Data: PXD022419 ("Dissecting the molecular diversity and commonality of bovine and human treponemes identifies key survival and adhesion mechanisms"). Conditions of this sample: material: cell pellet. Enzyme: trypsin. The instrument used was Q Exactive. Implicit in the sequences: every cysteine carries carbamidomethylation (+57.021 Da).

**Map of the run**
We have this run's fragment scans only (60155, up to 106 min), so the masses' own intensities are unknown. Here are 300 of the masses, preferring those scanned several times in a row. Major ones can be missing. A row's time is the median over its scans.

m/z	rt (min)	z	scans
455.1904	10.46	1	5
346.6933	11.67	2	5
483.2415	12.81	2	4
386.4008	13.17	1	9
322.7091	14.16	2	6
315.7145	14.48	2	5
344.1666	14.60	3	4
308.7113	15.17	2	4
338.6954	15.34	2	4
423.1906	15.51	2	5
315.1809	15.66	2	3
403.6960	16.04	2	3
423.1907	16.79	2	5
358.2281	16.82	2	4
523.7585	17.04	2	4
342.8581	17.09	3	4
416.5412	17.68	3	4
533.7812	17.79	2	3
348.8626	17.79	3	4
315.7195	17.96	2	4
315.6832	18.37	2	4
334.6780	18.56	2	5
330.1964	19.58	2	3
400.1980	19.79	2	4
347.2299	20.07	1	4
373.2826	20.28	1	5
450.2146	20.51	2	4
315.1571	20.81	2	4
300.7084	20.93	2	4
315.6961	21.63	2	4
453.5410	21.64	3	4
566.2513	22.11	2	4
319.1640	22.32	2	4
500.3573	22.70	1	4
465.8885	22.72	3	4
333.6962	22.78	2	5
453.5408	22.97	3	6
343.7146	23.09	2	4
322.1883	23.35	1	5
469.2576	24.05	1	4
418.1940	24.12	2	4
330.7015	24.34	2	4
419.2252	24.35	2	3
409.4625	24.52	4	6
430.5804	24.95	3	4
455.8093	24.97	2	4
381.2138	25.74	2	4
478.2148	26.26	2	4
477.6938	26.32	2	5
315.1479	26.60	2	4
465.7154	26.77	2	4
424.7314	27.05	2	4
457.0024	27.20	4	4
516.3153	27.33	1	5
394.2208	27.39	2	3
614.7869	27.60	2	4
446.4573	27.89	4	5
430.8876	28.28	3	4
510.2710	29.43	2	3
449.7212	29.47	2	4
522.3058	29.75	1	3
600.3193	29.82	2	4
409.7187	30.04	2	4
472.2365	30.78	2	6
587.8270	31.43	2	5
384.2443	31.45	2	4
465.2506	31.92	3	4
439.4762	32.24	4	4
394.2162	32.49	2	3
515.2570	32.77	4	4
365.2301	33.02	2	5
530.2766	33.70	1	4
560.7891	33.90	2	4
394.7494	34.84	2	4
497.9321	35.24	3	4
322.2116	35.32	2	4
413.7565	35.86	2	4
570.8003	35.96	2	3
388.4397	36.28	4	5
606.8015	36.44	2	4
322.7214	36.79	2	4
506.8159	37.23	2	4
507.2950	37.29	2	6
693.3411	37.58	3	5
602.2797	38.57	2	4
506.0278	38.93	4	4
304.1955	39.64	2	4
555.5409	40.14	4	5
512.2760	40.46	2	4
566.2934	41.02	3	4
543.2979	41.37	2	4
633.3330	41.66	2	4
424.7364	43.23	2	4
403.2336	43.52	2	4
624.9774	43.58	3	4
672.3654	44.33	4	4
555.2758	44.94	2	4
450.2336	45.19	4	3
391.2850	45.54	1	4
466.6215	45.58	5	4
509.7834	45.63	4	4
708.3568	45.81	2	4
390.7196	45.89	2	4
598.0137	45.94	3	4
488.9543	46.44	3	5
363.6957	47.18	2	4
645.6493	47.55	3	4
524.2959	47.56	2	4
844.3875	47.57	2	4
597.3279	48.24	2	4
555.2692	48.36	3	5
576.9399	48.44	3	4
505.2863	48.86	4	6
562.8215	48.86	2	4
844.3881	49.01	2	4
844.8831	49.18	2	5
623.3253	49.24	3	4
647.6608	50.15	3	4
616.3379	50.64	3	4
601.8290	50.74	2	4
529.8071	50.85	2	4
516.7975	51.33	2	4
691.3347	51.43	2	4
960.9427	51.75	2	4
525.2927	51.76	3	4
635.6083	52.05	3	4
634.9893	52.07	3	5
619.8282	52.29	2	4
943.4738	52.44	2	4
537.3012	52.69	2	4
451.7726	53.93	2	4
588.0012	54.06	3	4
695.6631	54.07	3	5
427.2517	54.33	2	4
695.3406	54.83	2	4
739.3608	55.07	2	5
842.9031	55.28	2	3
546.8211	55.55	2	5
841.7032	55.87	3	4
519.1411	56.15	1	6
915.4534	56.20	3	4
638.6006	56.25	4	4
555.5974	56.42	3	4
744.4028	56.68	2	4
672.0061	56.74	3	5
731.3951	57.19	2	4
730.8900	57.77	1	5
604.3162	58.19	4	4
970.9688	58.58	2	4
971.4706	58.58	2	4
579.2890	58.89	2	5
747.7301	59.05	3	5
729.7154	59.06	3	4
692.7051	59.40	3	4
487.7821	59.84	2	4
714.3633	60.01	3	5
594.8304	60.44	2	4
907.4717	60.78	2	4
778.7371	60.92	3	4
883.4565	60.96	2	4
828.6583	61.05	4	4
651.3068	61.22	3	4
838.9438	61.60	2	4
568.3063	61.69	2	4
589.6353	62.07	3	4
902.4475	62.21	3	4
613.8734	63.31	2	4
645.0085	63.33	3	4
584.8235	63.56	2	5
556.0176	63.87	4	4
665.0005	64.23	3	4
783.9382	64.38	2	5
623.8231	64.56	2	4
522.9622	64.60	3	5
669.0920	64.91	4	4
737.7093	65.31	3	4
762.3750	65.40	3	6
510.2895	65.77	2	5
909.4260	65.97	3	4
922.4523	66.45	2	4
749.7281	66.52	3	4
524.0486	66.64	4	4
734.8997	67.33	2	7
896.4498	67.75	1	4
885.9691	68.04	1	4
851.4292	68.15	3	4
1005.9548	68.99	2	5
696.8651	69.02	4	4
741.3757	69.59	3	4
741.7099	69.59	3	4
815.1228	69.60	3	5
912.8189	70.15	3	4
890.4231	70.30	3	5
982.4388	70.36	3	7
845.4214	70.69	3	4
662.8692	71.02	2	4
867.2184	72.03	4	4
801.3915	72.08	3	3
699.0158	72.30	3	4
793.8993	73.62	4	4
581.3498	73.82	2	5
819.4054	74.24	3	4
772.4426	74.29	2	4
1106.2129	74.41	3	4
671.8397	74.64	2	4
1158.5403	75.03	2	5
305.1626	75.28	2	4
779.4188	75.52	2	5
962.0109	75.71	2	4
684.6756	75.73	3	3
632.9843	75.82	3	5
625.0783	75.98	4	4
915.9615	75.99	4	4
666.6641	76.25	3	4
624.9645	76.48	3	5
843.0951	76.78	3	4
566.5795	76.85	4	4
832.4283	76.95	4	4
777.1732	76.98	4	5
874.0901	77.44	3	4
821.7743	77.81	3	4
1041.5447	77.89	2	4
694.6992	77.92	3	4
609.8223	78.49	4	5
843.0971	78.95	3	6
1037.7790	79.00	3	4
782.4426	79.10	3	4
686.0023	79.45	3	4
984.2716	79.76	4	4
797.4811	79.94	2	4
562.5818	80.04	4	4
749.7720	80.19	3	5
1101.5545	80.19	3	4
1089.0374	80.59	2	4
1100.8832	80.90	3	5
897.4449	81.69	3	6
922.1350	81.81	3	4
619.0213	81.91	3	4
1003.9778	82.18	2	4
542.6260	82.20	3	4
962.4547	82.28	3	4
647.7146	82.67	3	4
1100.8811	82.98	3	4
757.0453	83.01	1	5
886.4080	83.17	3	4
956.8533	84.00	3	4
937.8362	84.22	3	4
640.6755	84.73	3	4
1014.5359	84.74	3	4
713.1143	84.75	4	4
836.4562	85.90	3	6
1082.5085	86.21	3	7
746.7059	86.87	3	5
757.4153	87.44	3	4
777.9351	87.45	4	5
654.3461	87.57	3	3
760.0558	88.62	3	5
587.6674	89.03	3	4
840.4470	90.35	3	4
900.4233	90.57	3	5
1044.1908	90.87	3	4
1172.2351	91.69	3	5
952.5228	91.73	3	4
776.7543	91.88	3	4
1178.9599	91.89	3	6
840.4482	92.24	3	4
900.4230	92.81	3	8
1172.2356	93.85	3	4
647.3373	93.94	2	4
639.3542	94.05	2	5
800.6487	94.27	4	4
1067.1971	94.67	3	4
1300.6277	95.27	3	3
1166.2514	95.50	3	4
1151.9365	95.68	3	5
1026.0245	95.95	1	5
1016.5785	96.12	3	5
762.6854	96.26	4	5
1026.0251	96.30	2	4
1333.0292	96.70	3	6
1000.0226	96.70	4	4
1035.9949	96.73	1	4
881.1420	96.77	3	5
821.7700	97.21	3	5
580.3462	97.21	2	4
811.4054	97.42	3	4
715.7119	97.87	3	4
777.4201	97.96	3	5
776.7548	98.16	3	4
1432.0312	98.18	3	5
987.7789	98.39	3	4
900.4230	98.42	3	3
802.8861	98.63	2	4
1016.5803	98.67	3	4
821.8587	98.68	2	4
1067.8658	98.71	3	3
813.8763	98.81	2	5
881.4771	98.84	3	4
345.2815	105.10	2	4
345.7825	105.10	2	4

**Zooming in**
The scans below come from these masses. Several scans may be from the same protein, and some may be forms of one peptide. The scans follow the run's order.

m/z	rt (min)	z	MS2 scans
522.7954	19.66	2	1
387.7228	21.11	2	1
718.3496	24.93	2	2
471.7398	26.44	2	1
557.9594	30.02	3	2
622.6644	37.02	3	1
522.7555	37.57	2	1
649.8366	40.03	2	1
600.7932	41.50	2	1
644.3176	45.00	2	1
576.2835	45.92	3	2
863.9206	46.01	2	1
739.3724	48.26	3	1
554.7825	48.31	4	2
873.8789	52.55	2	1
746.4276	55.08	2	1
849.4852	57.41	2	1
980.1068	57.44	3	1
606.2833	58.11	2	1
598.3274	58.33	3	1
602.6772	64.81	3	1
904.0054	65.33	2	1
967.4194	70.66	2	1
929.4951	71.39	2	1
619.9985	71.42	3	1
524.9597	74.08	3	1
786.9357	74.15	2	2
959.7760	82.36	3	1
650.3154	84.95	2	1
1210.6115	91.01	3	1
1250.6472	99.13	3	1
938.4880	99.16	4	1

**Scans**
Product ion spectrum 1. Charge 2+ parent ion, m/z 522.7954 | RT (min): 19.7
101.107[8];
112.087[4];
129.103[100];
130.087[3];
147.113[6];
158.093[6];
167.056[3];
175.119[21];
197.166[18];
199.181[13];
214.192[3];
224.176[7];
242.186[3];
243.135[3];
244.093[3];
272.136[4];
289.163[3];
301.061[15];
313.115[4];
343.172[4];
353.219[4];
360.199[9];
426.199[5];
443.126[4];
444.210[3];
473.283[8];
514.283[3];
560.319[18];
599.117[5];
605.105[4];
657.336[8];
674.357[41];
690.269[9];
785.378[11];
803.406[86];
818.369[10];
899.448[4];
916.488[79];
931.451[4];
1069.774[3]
Fragment matches:
175.119 → y1 +R
289.163 → y2 +N
360.199 → y3 +A
473.283 → y4 +L
560.319 → y5 +S
674.357 → y6 +N
803.406 → y7 +E
916.488 → y8 +L
242.186 → b2 +KL
243.135 → b4^2 +EN
158.093 → y1-NH3
272.136 → y2-NH3
343.172 → y3-NH3
657.336 → y6-NH3
785.378 → y7-H2O
899.448 → y8-NH3
224.176 → b2-H2O
353.219 → b3-H2O
101.107 → a1
214.192 → a2
514.283 → parent-NH3^2
244.093 → int EN
444.210 → int LENS
112.087 → imm. R-NH3
First choice: KLENSLANR [0.99]

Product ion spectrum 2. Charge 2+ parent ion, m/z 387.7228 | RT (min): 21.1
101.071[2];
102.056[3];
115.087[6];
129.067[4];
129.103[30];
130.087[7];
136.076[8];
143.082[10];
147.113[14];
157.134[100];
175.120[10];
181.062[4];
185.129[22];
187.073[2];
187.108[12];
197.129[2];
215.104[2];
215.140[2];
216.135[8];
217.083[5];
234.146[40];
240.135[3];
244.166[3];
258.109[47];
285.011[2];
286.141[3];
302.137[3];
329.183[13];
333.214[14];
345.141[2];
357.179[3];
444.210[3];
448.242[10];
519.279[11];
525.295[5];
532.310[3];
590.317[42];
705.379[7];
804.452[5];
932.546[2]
Fragment matches:
147.113 → y1 +K
234.146 → y2 +S
333.214 → y3 +V
448.242 → y4 +D
519.279 → y5 +A
590.317 → y6 +A
185.129 → b2 +AL
129.103 → y1-H2O
130.087 → y1-NH3
216.135 → y2-H2O
157.134 → a2
115.087 → int AA-CO
143.082 → int AA
187.073 → int AD
187.108 → int VS
215.104 → int DV
258.109 → int AAD
286.141 → int ADV
302.137 → int DVS
357.179 → int AADV
First choice: ALAADVSK [0.99]

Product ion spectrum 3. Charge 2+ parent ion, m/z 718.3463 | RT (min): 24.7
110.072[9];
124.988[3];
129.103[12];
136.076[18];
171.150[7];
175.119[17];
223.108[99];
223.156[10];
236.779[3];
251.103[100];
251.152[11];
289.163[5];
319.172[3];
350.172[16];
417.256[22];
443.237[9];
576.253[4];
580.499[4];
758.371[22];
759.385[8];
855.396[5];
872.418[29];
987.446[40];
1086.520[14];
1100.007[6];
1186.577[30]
Fragment matches:
175.119 → y1 +R
289.163 → y2 +N
417.256 → y3 +K
758.371 → y6 +PED
872.418 → y7 +N
987.446 → y8 +D
1086.520 → y9 +V
251.103 → b2 +SY
350.172 → b3 +V
855.396 → y7-NH3
223.108 → a2
136.076 → imm. Y
First choice: SYVVDNPEDKNR [0.99]

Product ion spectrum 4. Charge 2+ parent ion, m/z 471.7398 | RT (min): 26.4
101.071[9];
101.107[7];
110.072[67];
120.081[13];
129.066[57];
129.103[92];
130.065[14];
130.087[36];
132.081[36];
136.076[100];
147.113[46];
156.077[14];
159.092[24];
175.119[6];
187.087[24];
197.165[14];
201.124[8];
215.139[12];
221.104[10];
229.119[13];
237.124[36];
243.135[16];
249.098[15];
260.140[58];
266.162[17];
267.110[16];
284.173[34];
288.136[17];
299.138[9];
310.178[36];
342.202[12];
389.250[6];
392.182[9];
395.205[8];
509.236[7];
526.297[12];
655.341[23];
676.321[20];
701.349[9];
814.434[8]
Fragment matches:
147.113 → y1 +K
284.173 → y2 +H
526.297 → y4 +IE
655.341 → y5 +E
288.136 → b2 +TW
129.103 → y1-H2O
130.087 → y1-NH3
266.162 → y2-H2O
395.205 → y3-H2O
260.140 → a2
509.236 → int EIEH
101.107 → imm. K
110.072 → imm. H
159.092 → imm. W
First choice: TWEIEHK [0.99]

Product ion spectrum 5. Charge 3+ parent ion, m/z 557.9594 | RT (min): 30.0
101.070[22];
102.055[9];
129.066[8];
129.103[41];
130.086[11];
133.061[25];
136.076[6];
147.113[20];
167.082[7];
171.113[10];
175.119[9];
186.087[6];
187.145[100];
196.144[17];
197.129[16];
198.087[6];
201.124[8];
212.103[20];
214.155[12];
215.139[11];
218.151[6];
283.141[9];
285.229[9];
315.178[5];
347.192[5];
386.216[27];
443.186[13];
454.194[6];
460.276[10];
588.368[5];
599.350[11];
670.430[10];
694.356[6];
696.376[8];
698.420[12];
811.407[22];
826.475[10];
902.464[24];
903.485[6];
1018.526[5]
Fragment matches:
147.113 → y1 +K
218.151 → y2 +A
460.276 → y4 +EI
588.368 → y5 +K
1018.526 → y9
694.356 → y13^2
171.113 → b2 +IG
129.103 → y1-H2O
130.086 → y1-NH3
201.124 → y2-NH3
102.055 → imm. E
First choice: IGNPNASDSEVKEIAK [0.90]

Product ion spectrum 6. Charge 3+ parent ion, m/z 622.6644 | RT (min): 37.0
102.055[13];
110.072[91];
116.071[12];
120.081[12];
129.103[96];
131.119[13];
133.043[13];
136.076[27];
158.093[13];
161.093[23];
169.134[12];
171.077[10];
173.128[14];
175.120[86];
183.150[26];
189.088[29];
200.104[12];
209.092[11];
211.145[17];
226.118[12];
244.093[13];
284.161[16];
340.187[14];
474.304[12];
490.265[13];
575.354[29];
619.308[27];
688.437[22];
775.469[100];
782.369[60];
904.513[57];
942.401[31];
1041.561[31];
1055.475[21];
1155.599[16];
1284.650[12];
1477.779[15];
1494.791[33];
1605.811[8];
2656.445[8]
Fragment matches:
175.120 → y1 +R
474.304 → y4 +SVL
575.354 → y5 +T
688.437 → y6 +I
775.469 → y7 +S
904.513 → y8 +E
1041.561 → y9 +H
1155.599 → y10 +N
1284.650 → y11 +E
1494.791 → y13 +PI
158.093 → y1-NH3
1477.779 → y13-NH3
1605.811 → y14-H2O
226.118 → b2-NH3
183.150 → int PI-CO
211.145 → int PI
244.093 → int NE
340.187 → int EPI
102.055 → imm. E
110.072 → imm. H
First choice: KNEPIENHESITSVLR [0.99]
Looks chimeric with: TSLCYEVTDR (2+), giving b2 189.088, y4 490.265, y5 619.308, y6 782.369, y7 942.401

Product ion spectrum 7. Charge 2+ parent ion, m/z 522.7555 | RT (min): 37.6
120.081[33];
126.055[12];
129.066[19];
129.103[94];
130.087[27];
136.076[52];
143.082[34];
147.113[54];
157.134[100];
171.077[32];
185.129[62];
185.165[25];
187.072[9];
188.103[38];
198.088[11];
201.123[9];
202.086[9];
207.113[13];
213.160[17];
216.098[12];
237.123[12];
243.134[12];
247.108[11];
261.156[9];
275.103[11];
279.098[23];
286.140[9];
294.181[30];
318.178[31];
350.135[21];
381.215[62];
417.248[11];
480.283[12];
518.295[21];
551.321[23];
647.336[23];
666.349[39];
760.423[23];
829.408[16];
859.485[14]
Fragment matches:
147.113 → y1 +K
294.181 → y2 +F
381.215 → y3 +S
480.283 → y4 +V
551.321 → y5 +A
666.349 → y6 +D
829.408 → y7 +Y
216.098 → b2 +NT
129.103 → y1-H2O
130.087 → y1-NH3
198.088 → b2-H2O
188.103 → a2
286.140 → int DAV
350.135 → int YDA
120.081 → imm. F
136.076 → imm. Y
First choice: NTYDAVSFK [0.99]
Looks chimeric with: AIVLETVGNK (2+), giving b2 185.129, y2 261.156, y3 318.178, y4 417.248, y5 518.295, y6 647.336, y7 760.423, y8 859.485

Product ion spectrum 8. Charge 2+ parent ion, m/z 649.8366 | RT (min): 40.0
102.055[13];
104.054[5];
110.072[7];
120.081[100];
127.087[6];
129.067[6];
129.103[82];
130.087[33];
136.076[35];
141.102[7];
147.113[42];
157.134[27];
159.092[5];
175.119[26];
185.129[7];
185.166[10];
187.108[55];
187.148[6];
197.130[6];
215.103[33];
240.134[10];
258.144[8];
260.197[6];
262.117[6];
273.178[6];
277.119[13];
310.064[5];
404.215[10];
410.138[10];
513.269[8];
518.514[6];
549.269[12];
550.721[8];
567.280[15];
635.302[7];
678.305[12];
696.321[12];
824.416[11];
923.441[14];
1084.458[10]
Fragment matches:
147.113 → y1 +K
404.215 → y4 +GAE
567.280 → y5 +Y
696.321 → y6 +E
824.416 → y7 +K
215.103 → b2 +DV
129.103 → y1-H2O
130.087 → y1-NH3
258.144 → y2-H2O
549.269 → y5-H2O
678.305 → y6-H2O
187.108 → a2
129.067 → int GA
102.055 → imm. E
120.081 → imm. F
136.076 → imm. Y
First choice: DVFLKEYGAEK [0.99]

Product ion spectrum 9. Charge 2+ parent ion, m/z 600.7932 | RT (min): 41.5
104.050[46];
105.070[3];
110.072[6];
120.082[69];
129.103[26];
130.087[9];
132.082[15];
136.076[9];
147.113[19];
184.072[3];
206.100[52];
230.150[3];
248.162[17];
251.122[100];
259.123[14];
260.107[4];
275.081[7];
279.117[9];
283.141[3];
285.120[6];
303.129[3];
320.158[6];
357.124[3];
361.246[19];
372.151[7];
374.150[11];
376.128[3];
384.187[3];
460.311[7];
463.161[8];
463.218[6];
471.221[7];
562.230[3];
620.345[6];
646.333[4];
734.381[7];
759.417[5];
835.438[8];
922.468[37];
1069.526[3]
Fragment matches:
147.113 → y1 +K
248.162 → y2 +T
361.246 → y3 +L
460.311 → y4 +V
620.345 → y5 +C
734.381 → y6 +N
835.438 → y7 +T
922.468 → y8 +S
1069.526 → y9 +F
279.117 → b2 +MF
129.103 → y1-H2O
130.087 → y1-NH3
230.150 → y2-H2O
251.122 → a2
260.107 → int CV
275.081 → int NC
285.120 → int STN-H2O
303.129 → int STN
374.150 → int NCV
376.128 → int TNC
463.161 → int STNC
104.050 → imm. M
120.082 → imm. F
First choice: MFSTNCVLTK [0.99]

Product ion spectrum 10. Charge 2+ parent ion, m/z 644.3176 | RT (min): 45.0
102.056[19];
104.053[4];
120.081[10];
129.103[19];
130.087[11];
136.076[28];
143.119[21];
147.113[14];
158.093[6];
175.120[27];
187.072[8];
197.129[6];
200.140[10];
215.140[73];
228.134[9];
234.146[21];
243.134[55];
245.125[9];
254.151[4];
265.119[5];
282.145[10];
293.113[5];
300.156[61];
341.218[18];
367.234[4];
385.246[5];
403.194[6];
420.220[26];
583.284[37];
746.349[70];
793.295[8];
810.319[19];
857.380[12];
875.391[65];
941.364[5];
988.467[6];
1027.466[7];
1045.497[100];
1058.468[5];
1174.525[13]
Fragment matches:
175.120 → y1 +R
420.220 → y4 +SAS
583.284 → y5 +Y
746.349 → y6 +Y
875.391 → y7 +E
988.467 → y8 +L
1045.497 → y9 +G
243.134 → b2 +LE
300.156 → b3 +G
158.093 → y1-NH3
245.125 → y2-NH3
403.194 → y4-NH3
857.380 → y7-H2O
282.145 → b3-H2O
215.140 → a2
187.072 → int EG
265.119 → int EY-CO
293.113 → int EY
102.056 → imm. E
136.076 → imm. Y
First choice: LEGLEYYSASR [0.99]

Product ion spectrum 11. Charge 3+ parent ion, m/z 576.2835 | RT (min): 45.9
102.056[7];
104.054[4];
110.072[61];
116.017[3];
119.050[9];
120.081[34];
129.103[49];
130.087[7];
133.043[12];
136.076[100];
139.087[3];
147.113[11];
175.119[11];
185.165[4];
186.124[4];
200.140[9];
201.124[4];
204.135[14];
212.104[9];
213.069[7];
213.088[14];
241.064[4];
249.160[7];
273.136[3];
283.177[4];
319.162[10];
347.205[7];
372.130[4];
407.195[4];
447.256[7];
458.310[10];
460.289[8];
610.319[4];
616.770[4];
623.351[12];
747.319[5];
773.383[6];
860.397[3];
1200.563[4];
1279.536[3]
Fragment matches:
175.119 → y1 +R
347.205 → y3 +AT
460.289 → y4 +I
623.351 → y5 +Y
102.056 → a1
283.177 → int PGK
136.076 → imm. Y
First choice: EDPGKGYDELYIATR [0.90]

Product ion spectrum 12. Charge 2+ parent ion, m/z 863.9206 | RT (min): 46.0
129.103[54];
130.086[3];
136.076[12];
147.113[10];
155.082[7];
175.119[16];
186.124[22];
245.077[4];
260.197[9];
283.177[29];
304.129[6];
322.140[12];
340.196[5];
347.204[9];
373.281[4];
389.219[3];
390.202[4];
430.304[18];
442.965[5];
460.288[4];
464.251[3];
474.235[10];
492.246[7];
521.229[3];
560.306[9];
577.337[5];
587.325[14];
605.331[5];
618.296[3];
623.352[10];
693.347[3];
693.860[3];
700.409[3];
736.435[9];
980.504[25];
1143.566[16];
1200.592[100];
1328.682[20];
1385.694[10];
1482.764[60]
Same neutral mass as scan 11, in a different charge state and at about the same time. The peaks in common include scan 11's y1, y3, y4 and y5.
Fragment matches:
175.119 → y1 +R
347.204 → y3 +AT
460.288 → y4 +I
623.352 → y5 +Y
736.435 → y6 +L
980.504 → y8 +DE
1143.566 → y9 +Y
1200.592 → y10 +G
1328.682 → y11 +K
1385.694 → y12 +G
1482.764 → y13 +P
245.077 → b2 +ED
155.082 → int PG
186.124 → int GK
283.177 → int PGK
340.196 → int PGKG
136.076 → imm. Y
First choice: EDPGKGYDELYIATR [0.99]

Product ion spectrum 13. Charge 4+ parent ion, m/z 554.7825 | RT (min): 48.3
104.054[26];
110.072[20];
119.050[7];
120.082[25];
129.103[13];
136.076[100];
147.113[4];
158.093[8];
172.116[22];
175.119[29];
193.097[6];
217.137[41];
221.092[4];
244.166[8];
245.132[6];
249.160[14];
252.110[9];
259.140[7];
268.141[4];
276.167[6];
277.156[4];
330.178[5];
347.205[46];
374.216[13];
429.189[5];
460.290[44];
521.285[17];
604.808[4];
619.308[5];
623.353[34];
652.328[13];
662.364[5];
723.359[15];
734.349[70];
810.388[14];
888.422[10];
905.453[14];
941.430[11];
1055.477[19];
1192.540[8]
Against scan 11, the neutral mass is about 489.27 Da heavier. Recurring here: that scan's y1, y3, y4 and y5.
Fragment matches:
175.119 → y1 +R
276.167 → y2 +T
347.205 → y3 +A
460.290 → y4 +I
623.353 → y5 +Y
221.092 → b2 +YG
734.349 → b6
888.422 → b8 +PG
158.093 → y1-NH3
259.140 → y2-NH3
330.178 → y3-NH3
193.097 → a2
249.160 → int LY-CO
277.156 → int LY
136.076 → imm. Y
First choice: YGLREDPGKGYDELYIATR [0.99]
Looks chimeric with: MIINHNMSAMFAQR (3+), giving b2 245.132, y3 374.216, y4 521.285, y5 652.328, b6 723.359, b8 941.430, y9 1055.477, y10 1192.540

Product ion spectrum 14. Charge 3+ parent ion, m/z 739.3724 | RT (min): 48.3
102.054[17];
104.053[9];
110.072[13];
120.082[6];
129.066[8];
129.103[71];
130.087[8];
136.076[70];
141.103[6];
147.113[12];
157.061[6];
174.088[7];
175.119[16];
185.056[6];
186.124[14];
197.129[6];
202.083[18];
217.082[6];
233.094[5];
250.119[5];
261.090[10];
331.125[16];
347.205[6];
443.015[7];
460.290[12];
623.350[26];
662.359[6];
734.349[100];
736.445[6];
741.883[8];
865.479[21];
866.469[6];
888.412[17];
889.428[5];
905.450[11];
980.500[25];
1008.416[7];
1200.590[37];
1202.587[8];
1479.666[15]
Same neutral mass as scan 13, in a different charge state and at about the same time. Recurring here: that scan's b6, b8, y1, y3, y4 and y5.
Fragment matches:
175.119 → y1 +R
347.205 → y3 +AT
460.290 → y4 +I
623.350 → y5 +Y
736.445 → y6 +L
865.479 → y7 +E
980.500 → y8 +D
1200.590 → y10 +GY
741.883 → y13^2 +PGK
734.349 → b6
888.412 → b8 +PG
186.124 → int GK
102.054 → imm. E
136.076 → imm. Y
First choice: YGLREDPGKGYDELYIATR [0.99]

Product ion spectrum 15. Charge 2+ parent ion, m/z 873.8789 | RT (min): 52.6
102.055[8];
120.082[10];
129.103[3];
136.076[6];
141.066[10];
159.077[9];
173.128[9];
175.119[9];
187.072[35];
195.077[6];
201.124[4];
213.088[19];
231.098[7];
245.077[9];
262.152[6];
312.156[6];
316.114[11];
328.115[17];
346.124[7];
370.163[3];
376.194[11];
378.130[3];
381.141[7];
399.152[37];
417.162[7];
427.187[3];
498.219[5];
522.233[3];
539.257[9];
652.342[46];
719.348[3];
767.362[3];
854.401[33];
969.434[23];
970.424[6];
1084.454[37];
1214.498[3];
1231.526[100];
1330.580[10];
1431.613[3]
Fragment matches:
175.119 → y1 +R
262.152 → y2 +S
376.194 → y3 +N
539.257 → y4 +Y
652.342 → y5 +L
767.362 → y6 +D
854.401 → y7 +S
969.434 → y8 +D
1084.454 → y9 +D
1231.526 → y10 +F
1330.580 → y11 +V
187.072 → b2 +AD
316.114 → b3 +E
417.162 → b4 +T
522.233 → y4-NH3
1214.498 → y10-NH3
399.152 → b4-H2O
498.219 → b5-H2O
159.077 → a2
173.128 → int TV-CO
201.124 → int TV
213.088 → int ET-H2O
231.098 → int ET
245.077 → int DE
328.115 → int DET-H2O
346.124 → int DET
378.130 → int FDD
102.055 → imm. E
120.082 → imm. F
136.076 → imm. Y
First choice: ADETVFDDSDLYNSR [0.99]

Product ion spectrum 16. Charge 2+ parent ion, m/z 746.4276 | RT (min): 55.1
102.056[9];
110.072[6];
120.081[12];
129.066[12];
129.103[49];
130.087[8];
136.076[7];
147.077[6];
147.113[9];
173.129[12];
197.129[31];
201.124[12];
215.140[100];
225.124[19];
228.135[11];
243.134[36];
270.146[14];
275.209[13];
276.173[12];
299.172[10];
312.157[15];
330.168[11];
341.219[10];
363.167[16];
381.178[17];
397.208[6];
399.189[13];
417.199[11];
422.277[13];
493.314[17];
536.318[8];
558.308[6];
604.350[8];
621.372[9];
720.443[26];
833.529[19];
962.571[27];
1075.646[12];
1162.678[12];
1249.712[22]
Fragment matches:
147.113 → y1 +K
275.209 → y2 +K
422.277 → y3 +F
493.314 → y4 +A
621.372 → y5 +Q
720.443 → y6 +V
833.529 → y7 +I
962.571 → y8 +E
1075.646 → y9 +L
1162.678 → y10 +S
1249.712 → y11 +S
243.134 → b2 +EL
330.168 → b3 +S
417.199 → b4 +S
129.103 → y1-H2O
130.087 → y1-NH3
604.350 → y5-NH3
225.124 → b2-H2O
312.157 → b3-H2O
399.189 → b4-H2O
102.056 → a1
215.140 → a2
173.129 → int LS-CO
201.124 → int LS
228.135 → int VQ
276.173 → int FK
299.172 → int VQA
341.219 → int IVQ
120.081 → imm. F
First choice: ELSSLEIVQAFKK [0.99]

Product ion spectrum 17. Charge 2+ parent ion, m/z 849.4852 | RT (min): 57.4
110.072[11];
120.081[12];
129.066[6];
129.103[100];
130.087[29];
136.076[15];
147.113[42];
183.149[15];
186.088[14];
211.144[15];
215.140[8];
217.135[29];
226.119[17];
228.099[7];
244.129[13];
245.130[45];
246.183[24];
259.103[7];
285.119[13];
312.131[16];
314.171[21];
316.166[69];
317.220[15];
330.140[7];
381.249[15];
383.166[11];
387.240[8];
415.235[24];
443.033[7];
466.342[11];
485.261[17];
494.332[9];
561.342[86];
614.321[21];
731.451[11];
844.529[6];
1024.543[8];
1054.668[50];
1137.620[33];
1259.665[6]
Fragment matches:
147.113 → y1 +K
246.183 → y2 +V
317.220 → y3 +A
561.342 → y5 +PF
731.451 → y7 +GL
844.529 → y8 +L
1054.668 → y10 +PL
259.103 → b4
330.140 → b5 +A
1024.543 → b12
1137.620 → b13 +L
129.103 → y1-H2O
130.087 → y1-NH3
312.131 → b5-H2O
383.166 → b6-H2O
129.066 → int GA
183.149 → int PL-CO
186.088 → int GGA
211.144 → int PL
217.135 → int PF-CO
244.129 → int DK
245.130 → int PF
316.166 → int PFA
381.249 → int PLLG
415.235 → int GLPF
494.332 → int PLLGL
120.081 → imm. F
First choice: GSGGAADKPLLGLPFAVK [0.99]

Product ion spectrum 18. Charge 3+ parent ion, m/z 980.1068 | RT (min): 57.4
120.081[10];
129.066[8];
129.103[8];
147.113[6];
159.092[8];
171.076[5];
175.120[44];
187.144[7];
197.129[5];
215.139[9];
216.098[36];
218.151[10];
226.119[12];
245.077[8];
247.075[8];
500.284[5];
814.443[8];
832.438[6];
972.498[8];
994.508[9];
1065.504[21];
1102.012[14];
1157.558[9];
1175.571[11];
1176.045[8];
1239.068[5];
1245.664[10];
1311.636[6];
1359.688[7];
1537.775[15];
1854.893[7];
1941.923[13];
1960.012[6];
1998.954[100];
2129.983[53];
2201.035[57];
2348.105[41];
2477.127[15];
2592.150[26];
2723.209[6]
Fragment matches:
175.120 → y1 +R
500.284 → y4 +PID
1537.775 → y13
1854.893 → y16 +STE
1941.923 → y17 +S
1998.954 → y18 +G
2129.983 → y19 +M
1065.504 → y19^2
2201.035 → y20 +A
2348.105 → y21 +F
2477.127 → y22 +E
1239.068 → y22^2
2592.150 → y23 +D
2723.209 → y24 +M
216.098 → b2 +TN
994.508 → y9-NH3
1157.558 → y10-NH3
245.077 → int DE
247.075 → int MD
120.081 → imm. F
First choice: TNMDEFAMGSSTEYSIYGPSRNPIDR [0.90]

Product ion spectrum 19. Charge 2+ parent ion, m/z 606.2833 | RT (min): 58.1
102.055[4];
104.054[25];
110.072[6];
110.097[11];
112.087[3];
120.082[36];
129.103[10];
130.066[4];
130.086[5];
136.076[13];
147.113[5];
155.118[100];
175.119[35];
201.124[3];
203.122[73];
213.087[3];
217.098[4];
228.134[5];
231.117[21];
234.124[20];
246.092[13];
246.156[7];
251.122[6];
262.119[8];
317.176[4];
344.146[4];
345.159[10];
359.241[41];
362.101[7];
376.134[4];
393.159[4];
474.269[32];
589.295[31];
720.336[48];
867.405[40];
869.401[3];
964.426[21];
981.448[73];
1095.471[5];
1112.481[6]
Fragment matches:
175.119 → y1 +R
246.156 → y2 +A
359.241 → y3 +L
474.269 → y4 +D
589.295 → y5 +D
720.336 → y6 +M
867.405 → y7 +F
981.448 → y8 +N
1112.481 → y9 +M
231.117 → b2 +VM
345.159 → b3 +N
964.426 → y8-NH3
1095.471 → y9-NH3
203.122 → a2
234.124 → int NF-CO
246.092 → int MN
262.119 → int NF
344.146 → int DDL
362.101 → int MDD
393.159 → int MNF
104.054 → imm. M
112.087 → imm. R-NH3
120.082 → imm. F
First choice: VMNFMDDLAR [0.99]

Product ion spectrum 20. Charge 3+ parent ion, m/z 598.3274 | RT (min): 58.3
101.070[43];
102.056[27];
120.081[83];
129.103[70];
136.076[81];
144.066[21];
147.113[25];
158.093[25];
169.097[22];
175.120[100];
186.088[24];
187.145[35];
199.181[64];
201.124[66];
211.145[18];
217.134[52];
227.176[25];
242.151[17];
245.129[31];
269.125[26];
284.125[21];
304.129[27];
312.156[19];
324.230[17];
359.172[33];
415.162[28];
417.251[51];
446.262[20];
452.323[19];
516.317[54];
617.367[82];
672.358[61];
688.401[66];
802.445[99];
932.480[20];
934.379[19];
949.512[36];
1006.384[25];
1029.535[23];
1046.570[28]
Fragment matches:
175.120 → y1 +R
417.251 → y3 +IE
516.317 → y4 +V
617.367 → y5 +T
688.401 → y6 +A
802.445 → y7 +N
949.512 → y8 +F
1046.570 → y9 +P
227.176 → b2 +IL
158.093 → y1-NH3
932.480 → y8-NH3
1029.535 → y9-NH3
199.181 → a2
169.097 → int AP
186.088 → int QG
201.124 → int TV
217.134 → int PF-CO
242.151 → int LQ
245.129 → int PF
359.172 → int PFN
101.070 → imm. Q
102.056 → imm. E
120.081 → imm. F
136.076 → imm. Y
First choice: ILQGYTAPFNATVIER [0.99]

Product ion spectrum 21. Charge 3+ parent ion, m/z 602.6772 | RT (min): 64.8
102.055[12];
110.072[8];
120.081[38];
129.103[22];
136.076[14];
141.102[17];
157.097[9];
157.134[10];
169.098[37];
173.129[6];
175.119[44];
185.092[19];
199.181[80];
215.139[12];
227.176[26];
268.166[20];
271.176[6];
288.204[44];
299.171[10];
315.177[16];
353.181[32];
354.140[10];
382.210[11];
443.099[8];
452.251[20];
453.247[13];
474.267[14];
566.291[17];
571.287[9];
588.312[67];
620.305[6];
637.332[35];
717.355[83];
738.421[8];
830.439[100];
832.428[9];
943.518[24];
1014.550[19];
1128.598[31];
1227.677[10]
Fragment matches:
175.119 → y1 +R
288.204 → y2 +L
474.267 → y4 +GE
588.312 → y5 +N
717.355 → y6 +E
830.439 → y7 +L
943.518 → y8 +L
1128.598 → y10 +NA
1227.677 → y11 +V
227.176 → b2 +IL
271.176 → y2-NH3
571.287 → y5-NH3
199.181 → a2
141.102 → int PA-CO
157.097 → int PS-CO
169.098 → int PA
185.092 → int PS
268.166 → int PAV
299.171 → int NAL
353.181 → int PSPA
382.210 → int PAVN
452.251 → int PSPAV
453.247 → int PAVNA
566.291 → int PSPAVN
102.055 → imm. E
First choice: ILPSPAVNALLENGELR [0.99]

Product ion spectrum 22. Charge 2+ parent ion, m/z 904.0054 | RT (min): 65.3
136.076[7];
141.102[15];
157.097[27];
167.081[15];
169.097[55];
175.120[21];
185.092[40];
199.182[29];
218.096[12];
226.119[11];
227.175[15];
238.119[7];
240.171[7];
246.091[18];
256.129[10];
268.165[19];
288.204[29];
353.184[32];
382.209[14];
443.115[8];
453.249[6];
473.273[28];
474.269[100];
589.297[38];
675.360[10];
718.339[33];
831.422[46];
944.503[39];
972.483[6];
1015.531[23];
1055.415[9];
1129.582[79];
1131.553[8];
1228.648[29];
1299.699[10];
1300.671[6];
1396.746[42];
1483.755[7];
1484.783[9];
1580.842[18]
Against scan 21, the neutral mass is about 0.99 Da heavier. Recurring here: scan 21's b2, y1, y2 and y4. Moved by the same mass: that scan's y5 to 589.297, y6 to 718.339, y7 to 831.422, y8 to 944.503, y10 to 1129.582.
Fragment matches:
175.120 → y1 +R
288.204 → y2 +L
474.269 → y4 +GE
589.297 → y5 +N[Deamidated]
718.339 → y6 +E
831.422 → y7 +L
944.503 → y8 +L
1015.531 → y9 +A
1129.582 → y10 +N
1228.648 → y11 +V
1299.699 → y12 +A
1396.746 → y13 +P
1483.755 → y14 +S
1580.842 → y15 +P
227.175 → b2 +IL
199.182 → a2
141.102 → int PA-CO
157.097 → int PS-CO
167.081 → int PS-H2O
169.097 → int PA
185.092 → int PS
238.119 → int SPA-H2O
256.129 → int SPA
268.165 → int PAV
353.184 → int PSPA
382.209 → int PAVN
453.249 → int PAVNA
First choice: ILPSPAVNALLEN[Deamidated]GELR [0.99]

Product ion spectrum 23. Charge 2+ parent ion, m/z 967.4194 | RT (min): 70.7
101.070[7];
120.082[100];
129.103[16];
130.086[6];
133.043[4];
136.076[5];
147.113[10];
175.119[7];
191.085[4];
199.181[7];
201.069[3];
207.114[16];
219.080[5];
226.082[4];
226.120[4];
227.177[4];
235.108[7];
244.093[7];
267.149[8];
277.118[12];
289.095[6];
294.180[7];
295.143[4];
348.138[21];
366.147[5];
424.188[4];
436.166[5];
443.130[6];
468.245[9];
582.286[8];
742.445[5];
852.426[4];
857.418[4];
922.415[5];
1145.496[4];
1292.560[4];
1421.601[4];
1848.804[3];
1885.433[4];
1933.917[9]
Fragment matches:
147.113 → y1 +K
294.180 → y2 +F
468.245 → y4 +SS
582.286 → y5 +N
857.418 → y7 +FQ
1145.496 → y9 +CQ
1292.560 → y10 +F
1421.601 → y11 +E
219.080 → b2 +MS
366.147 → b3 +F
129.103 → y1-H2O
130.086 → y1-NH3
201.069 → b2-H2O
348.138 → b3-H2O
191.085 → a2
207.114 → int SF-CO
235.108 → int SF
267.149 → int FF-CO
277.118 → int FE
289.095 → int CQ
295.143 → int FF
424.188 → int FFE
436.166 → int FCQ
101.070 → imm. Q
120.082 → imm. F
133.043 → imm. C(cam)
First choice: MSFFEFCQFQNSSFK [0.99]

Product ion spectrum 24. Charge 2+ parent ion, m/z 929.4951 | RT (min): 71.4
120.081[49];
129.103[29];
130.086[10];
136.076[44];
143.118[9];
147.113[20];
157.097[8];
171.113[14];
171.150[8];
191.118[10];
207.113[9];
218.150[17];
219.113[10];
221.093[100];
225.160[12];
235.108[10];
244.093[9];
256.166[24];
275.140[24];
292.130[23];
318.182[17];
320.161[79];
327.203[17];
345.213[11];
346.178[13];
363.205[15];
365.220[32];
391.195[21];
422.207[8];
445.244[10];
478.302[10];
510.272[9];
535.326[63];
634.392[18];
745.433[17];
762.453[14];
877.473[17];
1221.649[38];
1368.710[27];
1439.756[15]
Fragment matches:
147.113 → y1 +K
218.150 → y2 +A
365.220 → y3 +F
478.302 → y4 +L
535.326 → y5 +G
634.392 → y6 +V
762.453 → y7 +Q
877.473 → y8 +D
1221.649 → y12
1368.710 → y13 +F
1439.756 → y14 +A
221.093 → b2 +YG
320.161 → b3 +V
129.103 → y1-H2O
130.086 → y1-NH3
745.433 → y7-NH3
143.118 → int VA-CO
157.097 → int GV
171.113 → int VA
191.118 → int AF-CO
219.113 → int AF
244.093 → int DQ
256.166 → int GVV
292.130 → int FGS
318.182 → int VAF
327.203 → int GVVA
120.081 → imm. F
136.076 → imm. Y
First choice: YGVVAFGSSLDQVGLFAK [0.99]

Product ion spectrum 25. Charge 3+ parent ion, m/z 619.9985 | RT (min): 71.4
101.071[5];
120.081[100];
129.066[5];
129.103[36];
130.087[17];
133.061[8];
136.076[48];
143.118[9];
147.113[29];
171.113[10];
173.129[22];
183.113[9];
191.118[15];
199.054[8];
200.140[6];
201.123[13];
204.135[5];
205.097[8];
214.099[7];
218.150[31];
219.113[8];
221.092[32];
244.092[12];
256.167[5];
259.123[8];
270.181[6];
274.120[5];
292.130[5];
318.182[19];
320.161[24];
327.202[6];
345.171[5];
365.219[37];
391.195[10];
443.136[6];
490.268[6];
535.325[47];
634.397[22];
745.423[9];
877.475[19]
The same neutral mass as scan 24, at another charge and at about the same time. Shared peaks include scan 24's b2, b3, y1, y2, y3, y5, y6 and y8.
Fragment matches:
147.113 → y1 +K
218.150 → y2 +A
365.219 → y3 +F
183.113 → y3^2
535.325 → y5 +GL
634.397 → y6 +V
877.475 → y8 +DQ
221.092 → b2 +YG
320.161 → b3 +V
490.268 → b5 +VA
129.103 → y1-H2O
130.087 → y1-NH3
200.140 → y2-H2O
201.123 → y2-NH3
745.423 → y7-NH3
143.118 → int VA-CO
171.113 → int VA
191.118 → int AF-CO
205.097 → int FG
219.113 → int AF
244.092 → int DQ
256.167 → int GVV
270.181 → int VVA
274.120 → int FGS-H2O
292.130 → int FGS
318.182 → int VAF
327.202 → int GVVA
101.071 → imm. Q
120.081 → imm. F
136.076 → imm. Y
First choice: YGVVAFGSSLDQVGLFAK [0.99]

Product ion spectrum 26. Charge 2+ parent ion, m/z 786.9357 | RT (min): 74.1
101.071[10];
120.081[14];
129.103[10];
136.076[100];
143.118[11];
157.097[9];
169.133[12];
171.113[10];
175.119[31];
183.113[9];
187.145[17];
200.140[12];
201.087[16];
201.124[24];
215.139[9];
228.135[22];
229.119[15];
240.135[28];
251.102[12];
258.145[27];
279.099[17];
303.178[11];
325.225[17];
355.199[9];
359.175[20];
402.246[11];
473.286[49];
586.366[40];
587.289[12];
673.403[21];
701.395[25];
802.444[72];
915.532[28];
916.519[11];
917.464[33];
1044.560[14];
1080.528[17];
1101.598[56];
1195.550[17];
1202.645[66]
Fragment matches:
175.119 → y1 +R
473.286 → y4 +LNA
586.366 → y5 +I
673.403 → y6 +S
802.444 → y7 +E
915.532 → y8 +I
1044.560 → y9 +E
1101.598 → y10 +G
1202.645 → y11 +T
157.097 → b2 +VG
258.145 → b3 +T
240.135 → b3-H2O
129.103 → a2
183.113 → int SI-H2O
187.145 → int TI-CO
200.140 → int LN-CO
201.124 → int SI
215.139 → int TI
228.135 → int LN
First choice: VGTITGEIESILNAR [0.99]

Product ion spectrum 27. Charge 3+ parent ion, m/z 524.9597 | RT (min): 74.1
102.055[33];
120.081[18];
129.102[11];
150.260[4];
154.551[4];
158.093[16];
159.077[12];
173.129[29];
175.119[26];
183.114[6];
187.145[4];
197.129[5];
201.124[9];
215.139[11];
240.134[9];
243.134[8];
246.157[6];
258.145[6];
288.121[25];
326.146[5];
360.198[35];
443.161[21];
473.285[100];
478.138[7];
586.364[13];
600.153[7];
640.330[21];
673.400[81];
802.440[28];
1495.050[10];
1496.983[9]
The same neutral mass as scan 26, at another charge and at about the same time. Recurring here: that scan's b3, y1, y4, y5, y6 and y7.
Fragment matches:
175.119 → y1 +R
246.157 → y2 +A
360.198 → y3 +N
473.285 → y4 +L
586.364 → y5 +I
673.400 → y6 +S
802.440 → y7 +E
258.145 → b3 +VGT
158.093 → y1-NH3
240.134 → b3-H2O
640.330 → b7-H2O
129.102 → a2
159.077 → int GT
173.129 → int SI-CO
183.114 → int SI-H2O
187.145 → int TI-CO
197.129 → int TI-H2O
201.124 → int SI
215.139 → int TI
243.134 → int EI
288.121 → int TGE
102.055 → imm. E
First choice: VGTITGEIESILNAR [0.98]

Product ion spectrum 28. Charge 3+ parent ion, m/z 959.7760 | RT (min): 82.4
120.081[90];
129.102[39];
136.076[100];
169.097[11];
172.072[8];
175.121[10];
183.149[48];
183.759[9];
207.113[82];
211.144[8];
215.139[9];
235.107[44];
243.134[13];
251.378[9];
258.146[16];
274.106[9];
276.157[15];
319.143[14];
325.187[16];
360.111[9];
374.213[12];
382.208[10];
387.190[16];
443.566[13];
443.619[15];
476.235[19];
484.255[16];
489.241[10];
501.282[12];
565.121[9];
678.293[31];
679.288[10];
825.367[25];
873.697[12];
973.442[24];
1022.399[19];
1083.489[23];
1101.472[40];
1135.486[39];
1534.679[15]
Fragment matches:
276.157 → y2 +EK
476.235 → y4 +AE
678.293 → y6 +SD
825.367 → y7 +F
1101.472 → y9 +EF
235.107 → b2 +AY
1022.399 → b9
1135.486 → b10 +L
129.102 → y1-H2O
258.146 → y2-H2O
387.190 → y3-H2O
207.113 → a2
172.072 → int NG
183.149 → int LP-CO
211.144 → int LP
215.139 → int IE-CO
243.134 → int IE
274.106 → int SDA
325.187 → int PLN
382.208 → int PLNG
120.081 → imm. F
136.076 → imm. Y
First choice: AYEDDAKNDLPLNGFIEFFSDAEEK [0.90]

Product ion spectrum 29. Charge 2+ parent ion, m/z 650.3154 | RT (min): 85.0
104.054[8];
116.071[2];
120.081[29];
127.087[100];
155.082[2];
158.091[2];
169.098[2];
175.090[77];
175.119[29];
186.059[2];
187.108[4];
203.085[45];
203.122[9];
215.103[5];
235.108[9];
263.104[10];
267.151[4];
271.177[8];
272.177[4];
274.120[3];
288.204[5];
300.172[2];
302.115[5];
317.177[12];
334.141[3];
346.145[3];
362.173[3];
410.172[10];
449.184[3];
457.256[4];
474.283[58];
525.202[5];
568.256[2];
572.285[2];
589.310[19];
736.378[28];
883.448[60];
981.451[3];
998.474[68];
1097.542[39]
Fragment matches:
175.119 → y1 +R
288.204 → y2 +L
474.283 → y3 +W
589.310 → y4 +D
736.378 → y5 +F
883.448 → y6 +F
998.474 → y7 +D
1097.542 → y8 +V
203.085 → b2 +AM
158.091 → y1-NH3
271.177 → y2-NH3
457.256 → y3-NH3
572.285 → y4-NH3
981.451 → y7-NH3
175.090 → a2
187.108 → int VD-CO
215.103 → int VD
235.108 → int DF-CO
263.104 → int DF
272.177 → int WL-CO
274.120 → int DW-CO
300.172 → int WL
302.115 → int DW
346.145 → int MVD
362.173 → int VDF
410.172 → int DFF
449.184 → int FDW
525.202 → int DFFD
104.054 → imm. M
120.081 → imm. F
First choice: AMVDFFDWLR [0.99]

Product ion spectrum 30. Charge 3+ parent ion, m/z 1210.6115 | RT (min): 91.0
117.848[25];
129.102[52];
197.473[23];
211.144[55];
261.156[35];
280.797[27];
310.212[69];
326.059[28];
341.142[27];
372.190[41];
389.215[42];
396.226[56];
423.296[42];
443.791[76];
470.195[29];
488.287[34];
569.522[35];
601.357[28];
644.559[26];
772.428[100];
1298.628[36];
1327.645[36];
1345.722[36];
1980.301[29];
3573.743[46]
Fragment matches:
261.156 → y2 +NK
389.215 → y3 +Q
488.287 → y4 +V
601.357 → y5 +L
772.428 → y7 +GN
396.226 → b4
129.102 → y1-H2O
372.190 → y3-NH3
1327.645 → y12-NH3
310.212 → int PIV
423.296 → int PIVI
First choice: NAPIVILDEATSYIDPENESIMQEAIGNLVQNK via the M+1 peak [0.60]; something else [0.40]

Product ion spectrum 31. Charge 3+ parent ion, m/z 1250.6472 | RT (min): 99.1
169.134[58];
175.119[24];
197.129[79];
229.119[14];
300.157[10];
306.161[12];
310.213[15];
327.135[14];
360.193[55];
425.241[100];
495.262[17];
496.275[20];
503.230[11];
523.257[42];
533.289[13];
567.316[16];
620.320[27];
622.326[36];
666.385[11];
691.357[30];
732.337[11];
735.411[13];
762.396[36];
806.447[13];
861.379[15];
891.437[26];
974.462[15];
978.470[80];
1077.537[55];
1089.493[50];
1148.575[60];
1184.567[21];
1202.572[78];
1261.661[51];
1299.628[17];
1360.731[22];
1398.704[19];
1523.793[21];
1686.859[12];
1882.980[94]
Fragment matches:
175.119 → y1 +R
306.161 → y2 +M
533.289 → y4 +NL
620.320 → y5 +S
691.357 → y6 +A
762.396 → y7 +A
891.437 → y8 +E
978.470 → y9 +S
1077.537 → y10 +V
1148.575 → y11 +A
1261.661 → y12 +I
1360.731 → y13 +V
1523.793 → y14 +Y
1686.859 → y15 +Y
1882.980 → y17 +PV
503.230 → b5
732.337 → b7 +TQ
861.379 → b8 +E
974.462 → b9 +I
1089.493 → b10 +D
1202.572 → b11 +L
1299.628 → b12 +P
1398.704 → b13 +V
622.326 → y12-H2O^2
1184.567 → b11-H2O
169.134 → int PV-CO
197.129 → int PV
229.119 → int ID
300.157 → int LDA
310.213 → int LPV
327.135 → int YY
360.193 → int PVY
425.241 → int DLPV
496.275 → int PVLDA
523.257 → int PVYY
567.316 → int PVLDAA
735.411 → int PVYYVI
First choice: MSGVQTQEIDLPVLDAAVPVYYVIAVSEAASNLMR [0.99]

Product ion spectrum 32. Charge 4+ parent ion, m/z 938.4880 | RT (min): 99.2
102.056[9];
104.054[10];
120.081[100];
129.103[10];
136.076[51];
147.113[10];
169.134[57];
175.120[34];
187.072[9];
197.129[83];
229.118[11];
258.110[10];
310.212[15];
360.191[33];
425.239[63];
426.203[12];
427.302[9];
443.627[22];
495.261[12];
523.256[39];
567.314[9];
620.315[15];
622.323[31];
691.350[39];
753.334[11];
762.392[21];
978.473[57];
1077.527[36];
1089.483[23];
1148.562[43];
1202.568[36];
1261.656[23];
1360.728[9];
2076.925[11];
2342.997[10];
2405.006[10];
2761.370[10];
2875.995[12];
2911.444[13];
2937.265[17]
Fragment matches:
175.120 → y1 +R
620.315 → y5
691.350 → y6 +A
762.392 → y7 +A
978.473 → y9 +SE
1077.527 → y10 +V
1148.562 → y11 +A
1261.656 → y12 +I
1360.728 → y13 +V
1089.483 → b10
1202.568 → b11 +L
622.323 → y12-H2O^2
169.134 → int PV-CO
187.072 → int DA
197.129 → int PV
229.118 → int ID
258.110 → int QE
310.212 → int LPV
360.191 → int PVY
425.239 → int DLPV
426.203 → int VYY
523.256 → int PVYY
567.314 → int PVLDAA
102.056 → imm. E
104.054 → imm. M
136.076 → imm. Y
First choice: MSGVQTQEIDLPVLDAAVPVYYVIAVSEAASNLMR via the M+1 peak [0.90]

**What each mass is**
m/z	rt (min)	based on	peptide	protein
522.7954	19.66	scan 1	KLENSLANR	Uncharacterized protein (A0A0B7GPS7)
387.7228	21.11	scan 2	ALAADVSK	gatA
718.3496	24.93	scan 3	SYVVDNPEDKNR	Uncharacterized protein (A0A0B7GPS7)
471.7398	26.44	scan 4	TWEIEHK	gatA
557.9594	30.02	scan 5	IGNPNASDSEVKEIAK	ABC transporter ATP-binding protein (A0A0B7GWI6)
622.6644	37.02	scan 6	KNEPIENHESITSVLR	Uncharacterized protein (A0A0B7GPS7)
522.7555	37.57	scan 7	NTYDAVSFK	Pentapeptide repeat family protein (A0A0B7H1J5)
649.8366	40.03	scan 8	DVFLKEYGAEK	Pentapeptide repeat family protein (A0A0B7H1J5)
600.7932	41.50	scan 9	MFSTNCVLTK	Pentapeptide repeat family protein (A0A0B7H1J5)
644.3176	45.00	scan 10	LEGLEYYSASR	Uncharacterized protein (A0A0B7GPS7)
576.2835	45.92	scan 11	EDPGKGYDELYIATR	gatA
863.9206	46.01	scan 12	EDPGKGYDELYIATR	gatA
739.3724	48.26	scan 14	YGLREDPGKGYDELYIATR	gatA
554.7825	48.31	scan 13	YGLREDPGKGYDELYIATR	gatA
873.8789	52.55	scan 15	ADETVFDDSDLYNSR	Pentapeptide repeat family protein (A0A0B7H1J5)
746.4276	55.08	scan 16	ELSSLEIVQAFKK	gatA
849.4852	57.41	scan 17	GSGGAADKPLLGLPFAVK	gatA
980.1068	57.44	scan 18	TNMDEFAMGSSTEYSIYGPSRNPIDR	gatA
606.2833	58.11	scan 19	VMNFMDDLAR	ABC transporter ATP-binding protein (A0A0B7GWI6)
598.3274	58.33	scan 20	ILQGYTAPFNATVIER	gatA
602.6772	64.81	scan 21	ILPSPAVNALLENGELR	Uncharacterized protein (A0A0B7GPS7)
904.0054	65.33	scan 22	ILPSPAVNALLEN[Deamidated]GELR	Uncharacterized protein (A0A0B7GPS7)
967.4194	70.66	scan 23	MSFFEFCQFQNSSFK	Pentapeptide repeat family protein (A0A0B7H1J5)
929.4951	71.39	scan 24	YGVVAFGSSLDQVGLFAK	gatA
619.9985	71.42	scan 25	YGVVAFGSSLDQVGLFAK	gatA
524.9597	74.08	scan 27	VGTITGEIESILNAR	ABC transporter ATP-binding protein (A0A0B7GWI6)
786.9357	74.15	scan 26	VGTITGEIESILNAR	ABC transporter ATP-binding protein (A0A0B7GWI6)
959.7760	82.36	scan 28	AYEDDAKNDLPLNGFIEFFSDAEEK	gatA
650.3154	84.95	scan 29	AMVDFFDWLR	gatA
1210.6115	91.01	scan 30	NAPIVILDEATSYIDPENESIMQEAIGNLVQNK via the M+1 peak (uncertain)	ABC transporter ATP-binding protein (A0A0B7GWI6), if the peptide is right
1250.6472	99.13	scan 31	MSGVQTQEIDLPVLDAAVPVYYVIAVSEAASNLMR	gatA
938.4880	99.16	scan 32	MSGVQTQEIDLPVLDAAVPVYYVIAVSEAASNLMR via the M+1 peak	gatA

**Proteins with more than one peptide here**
- Scans 1, 3, 6, 10, 21 and 22: 5 peptides of Uncharacterized protein (FUT82_07795, A0A0B7GPS7, Treponema phagedenis). These scans cover residues 37-53, 97-112, 117-127, 137-148 and 242-250 of its 271 residues.
- Scans 2, 4, 11, 12, 13, 14, 16, 17, 18, 20, 24, 25, 28, 29, 31 and 32: 12 peptides of Glutamyl-tRNA(Gln) amidotransferase subunit A (gatA, A0A0B7GXQ5, Treponema phagedenis). These scans cover residues 19-56, 65-82, 98-113, 125-150, 204-221, 278-330, 336-354 and 479-485 of its 485 residues.
- Scans 5, 19, 26 and 27: 3 peptides of ABC transporter ATP-binding protein (FUT82_03880, A0A0B7GWI6, Treponema phagedenis). These scans cover residues 291-315 and 427-442 of its 571 residues. Scan 30 may belong here too.
- Scans 7, 8, 9, 15 and 23: 5 peptides of Pentapeptide repeat family protein (FUT82_07005, A0A0B7H1J5, Treponema phagedenis). These scans cover residues 1-21, 65-79, 113-127 and 151-159 of its 175 residues.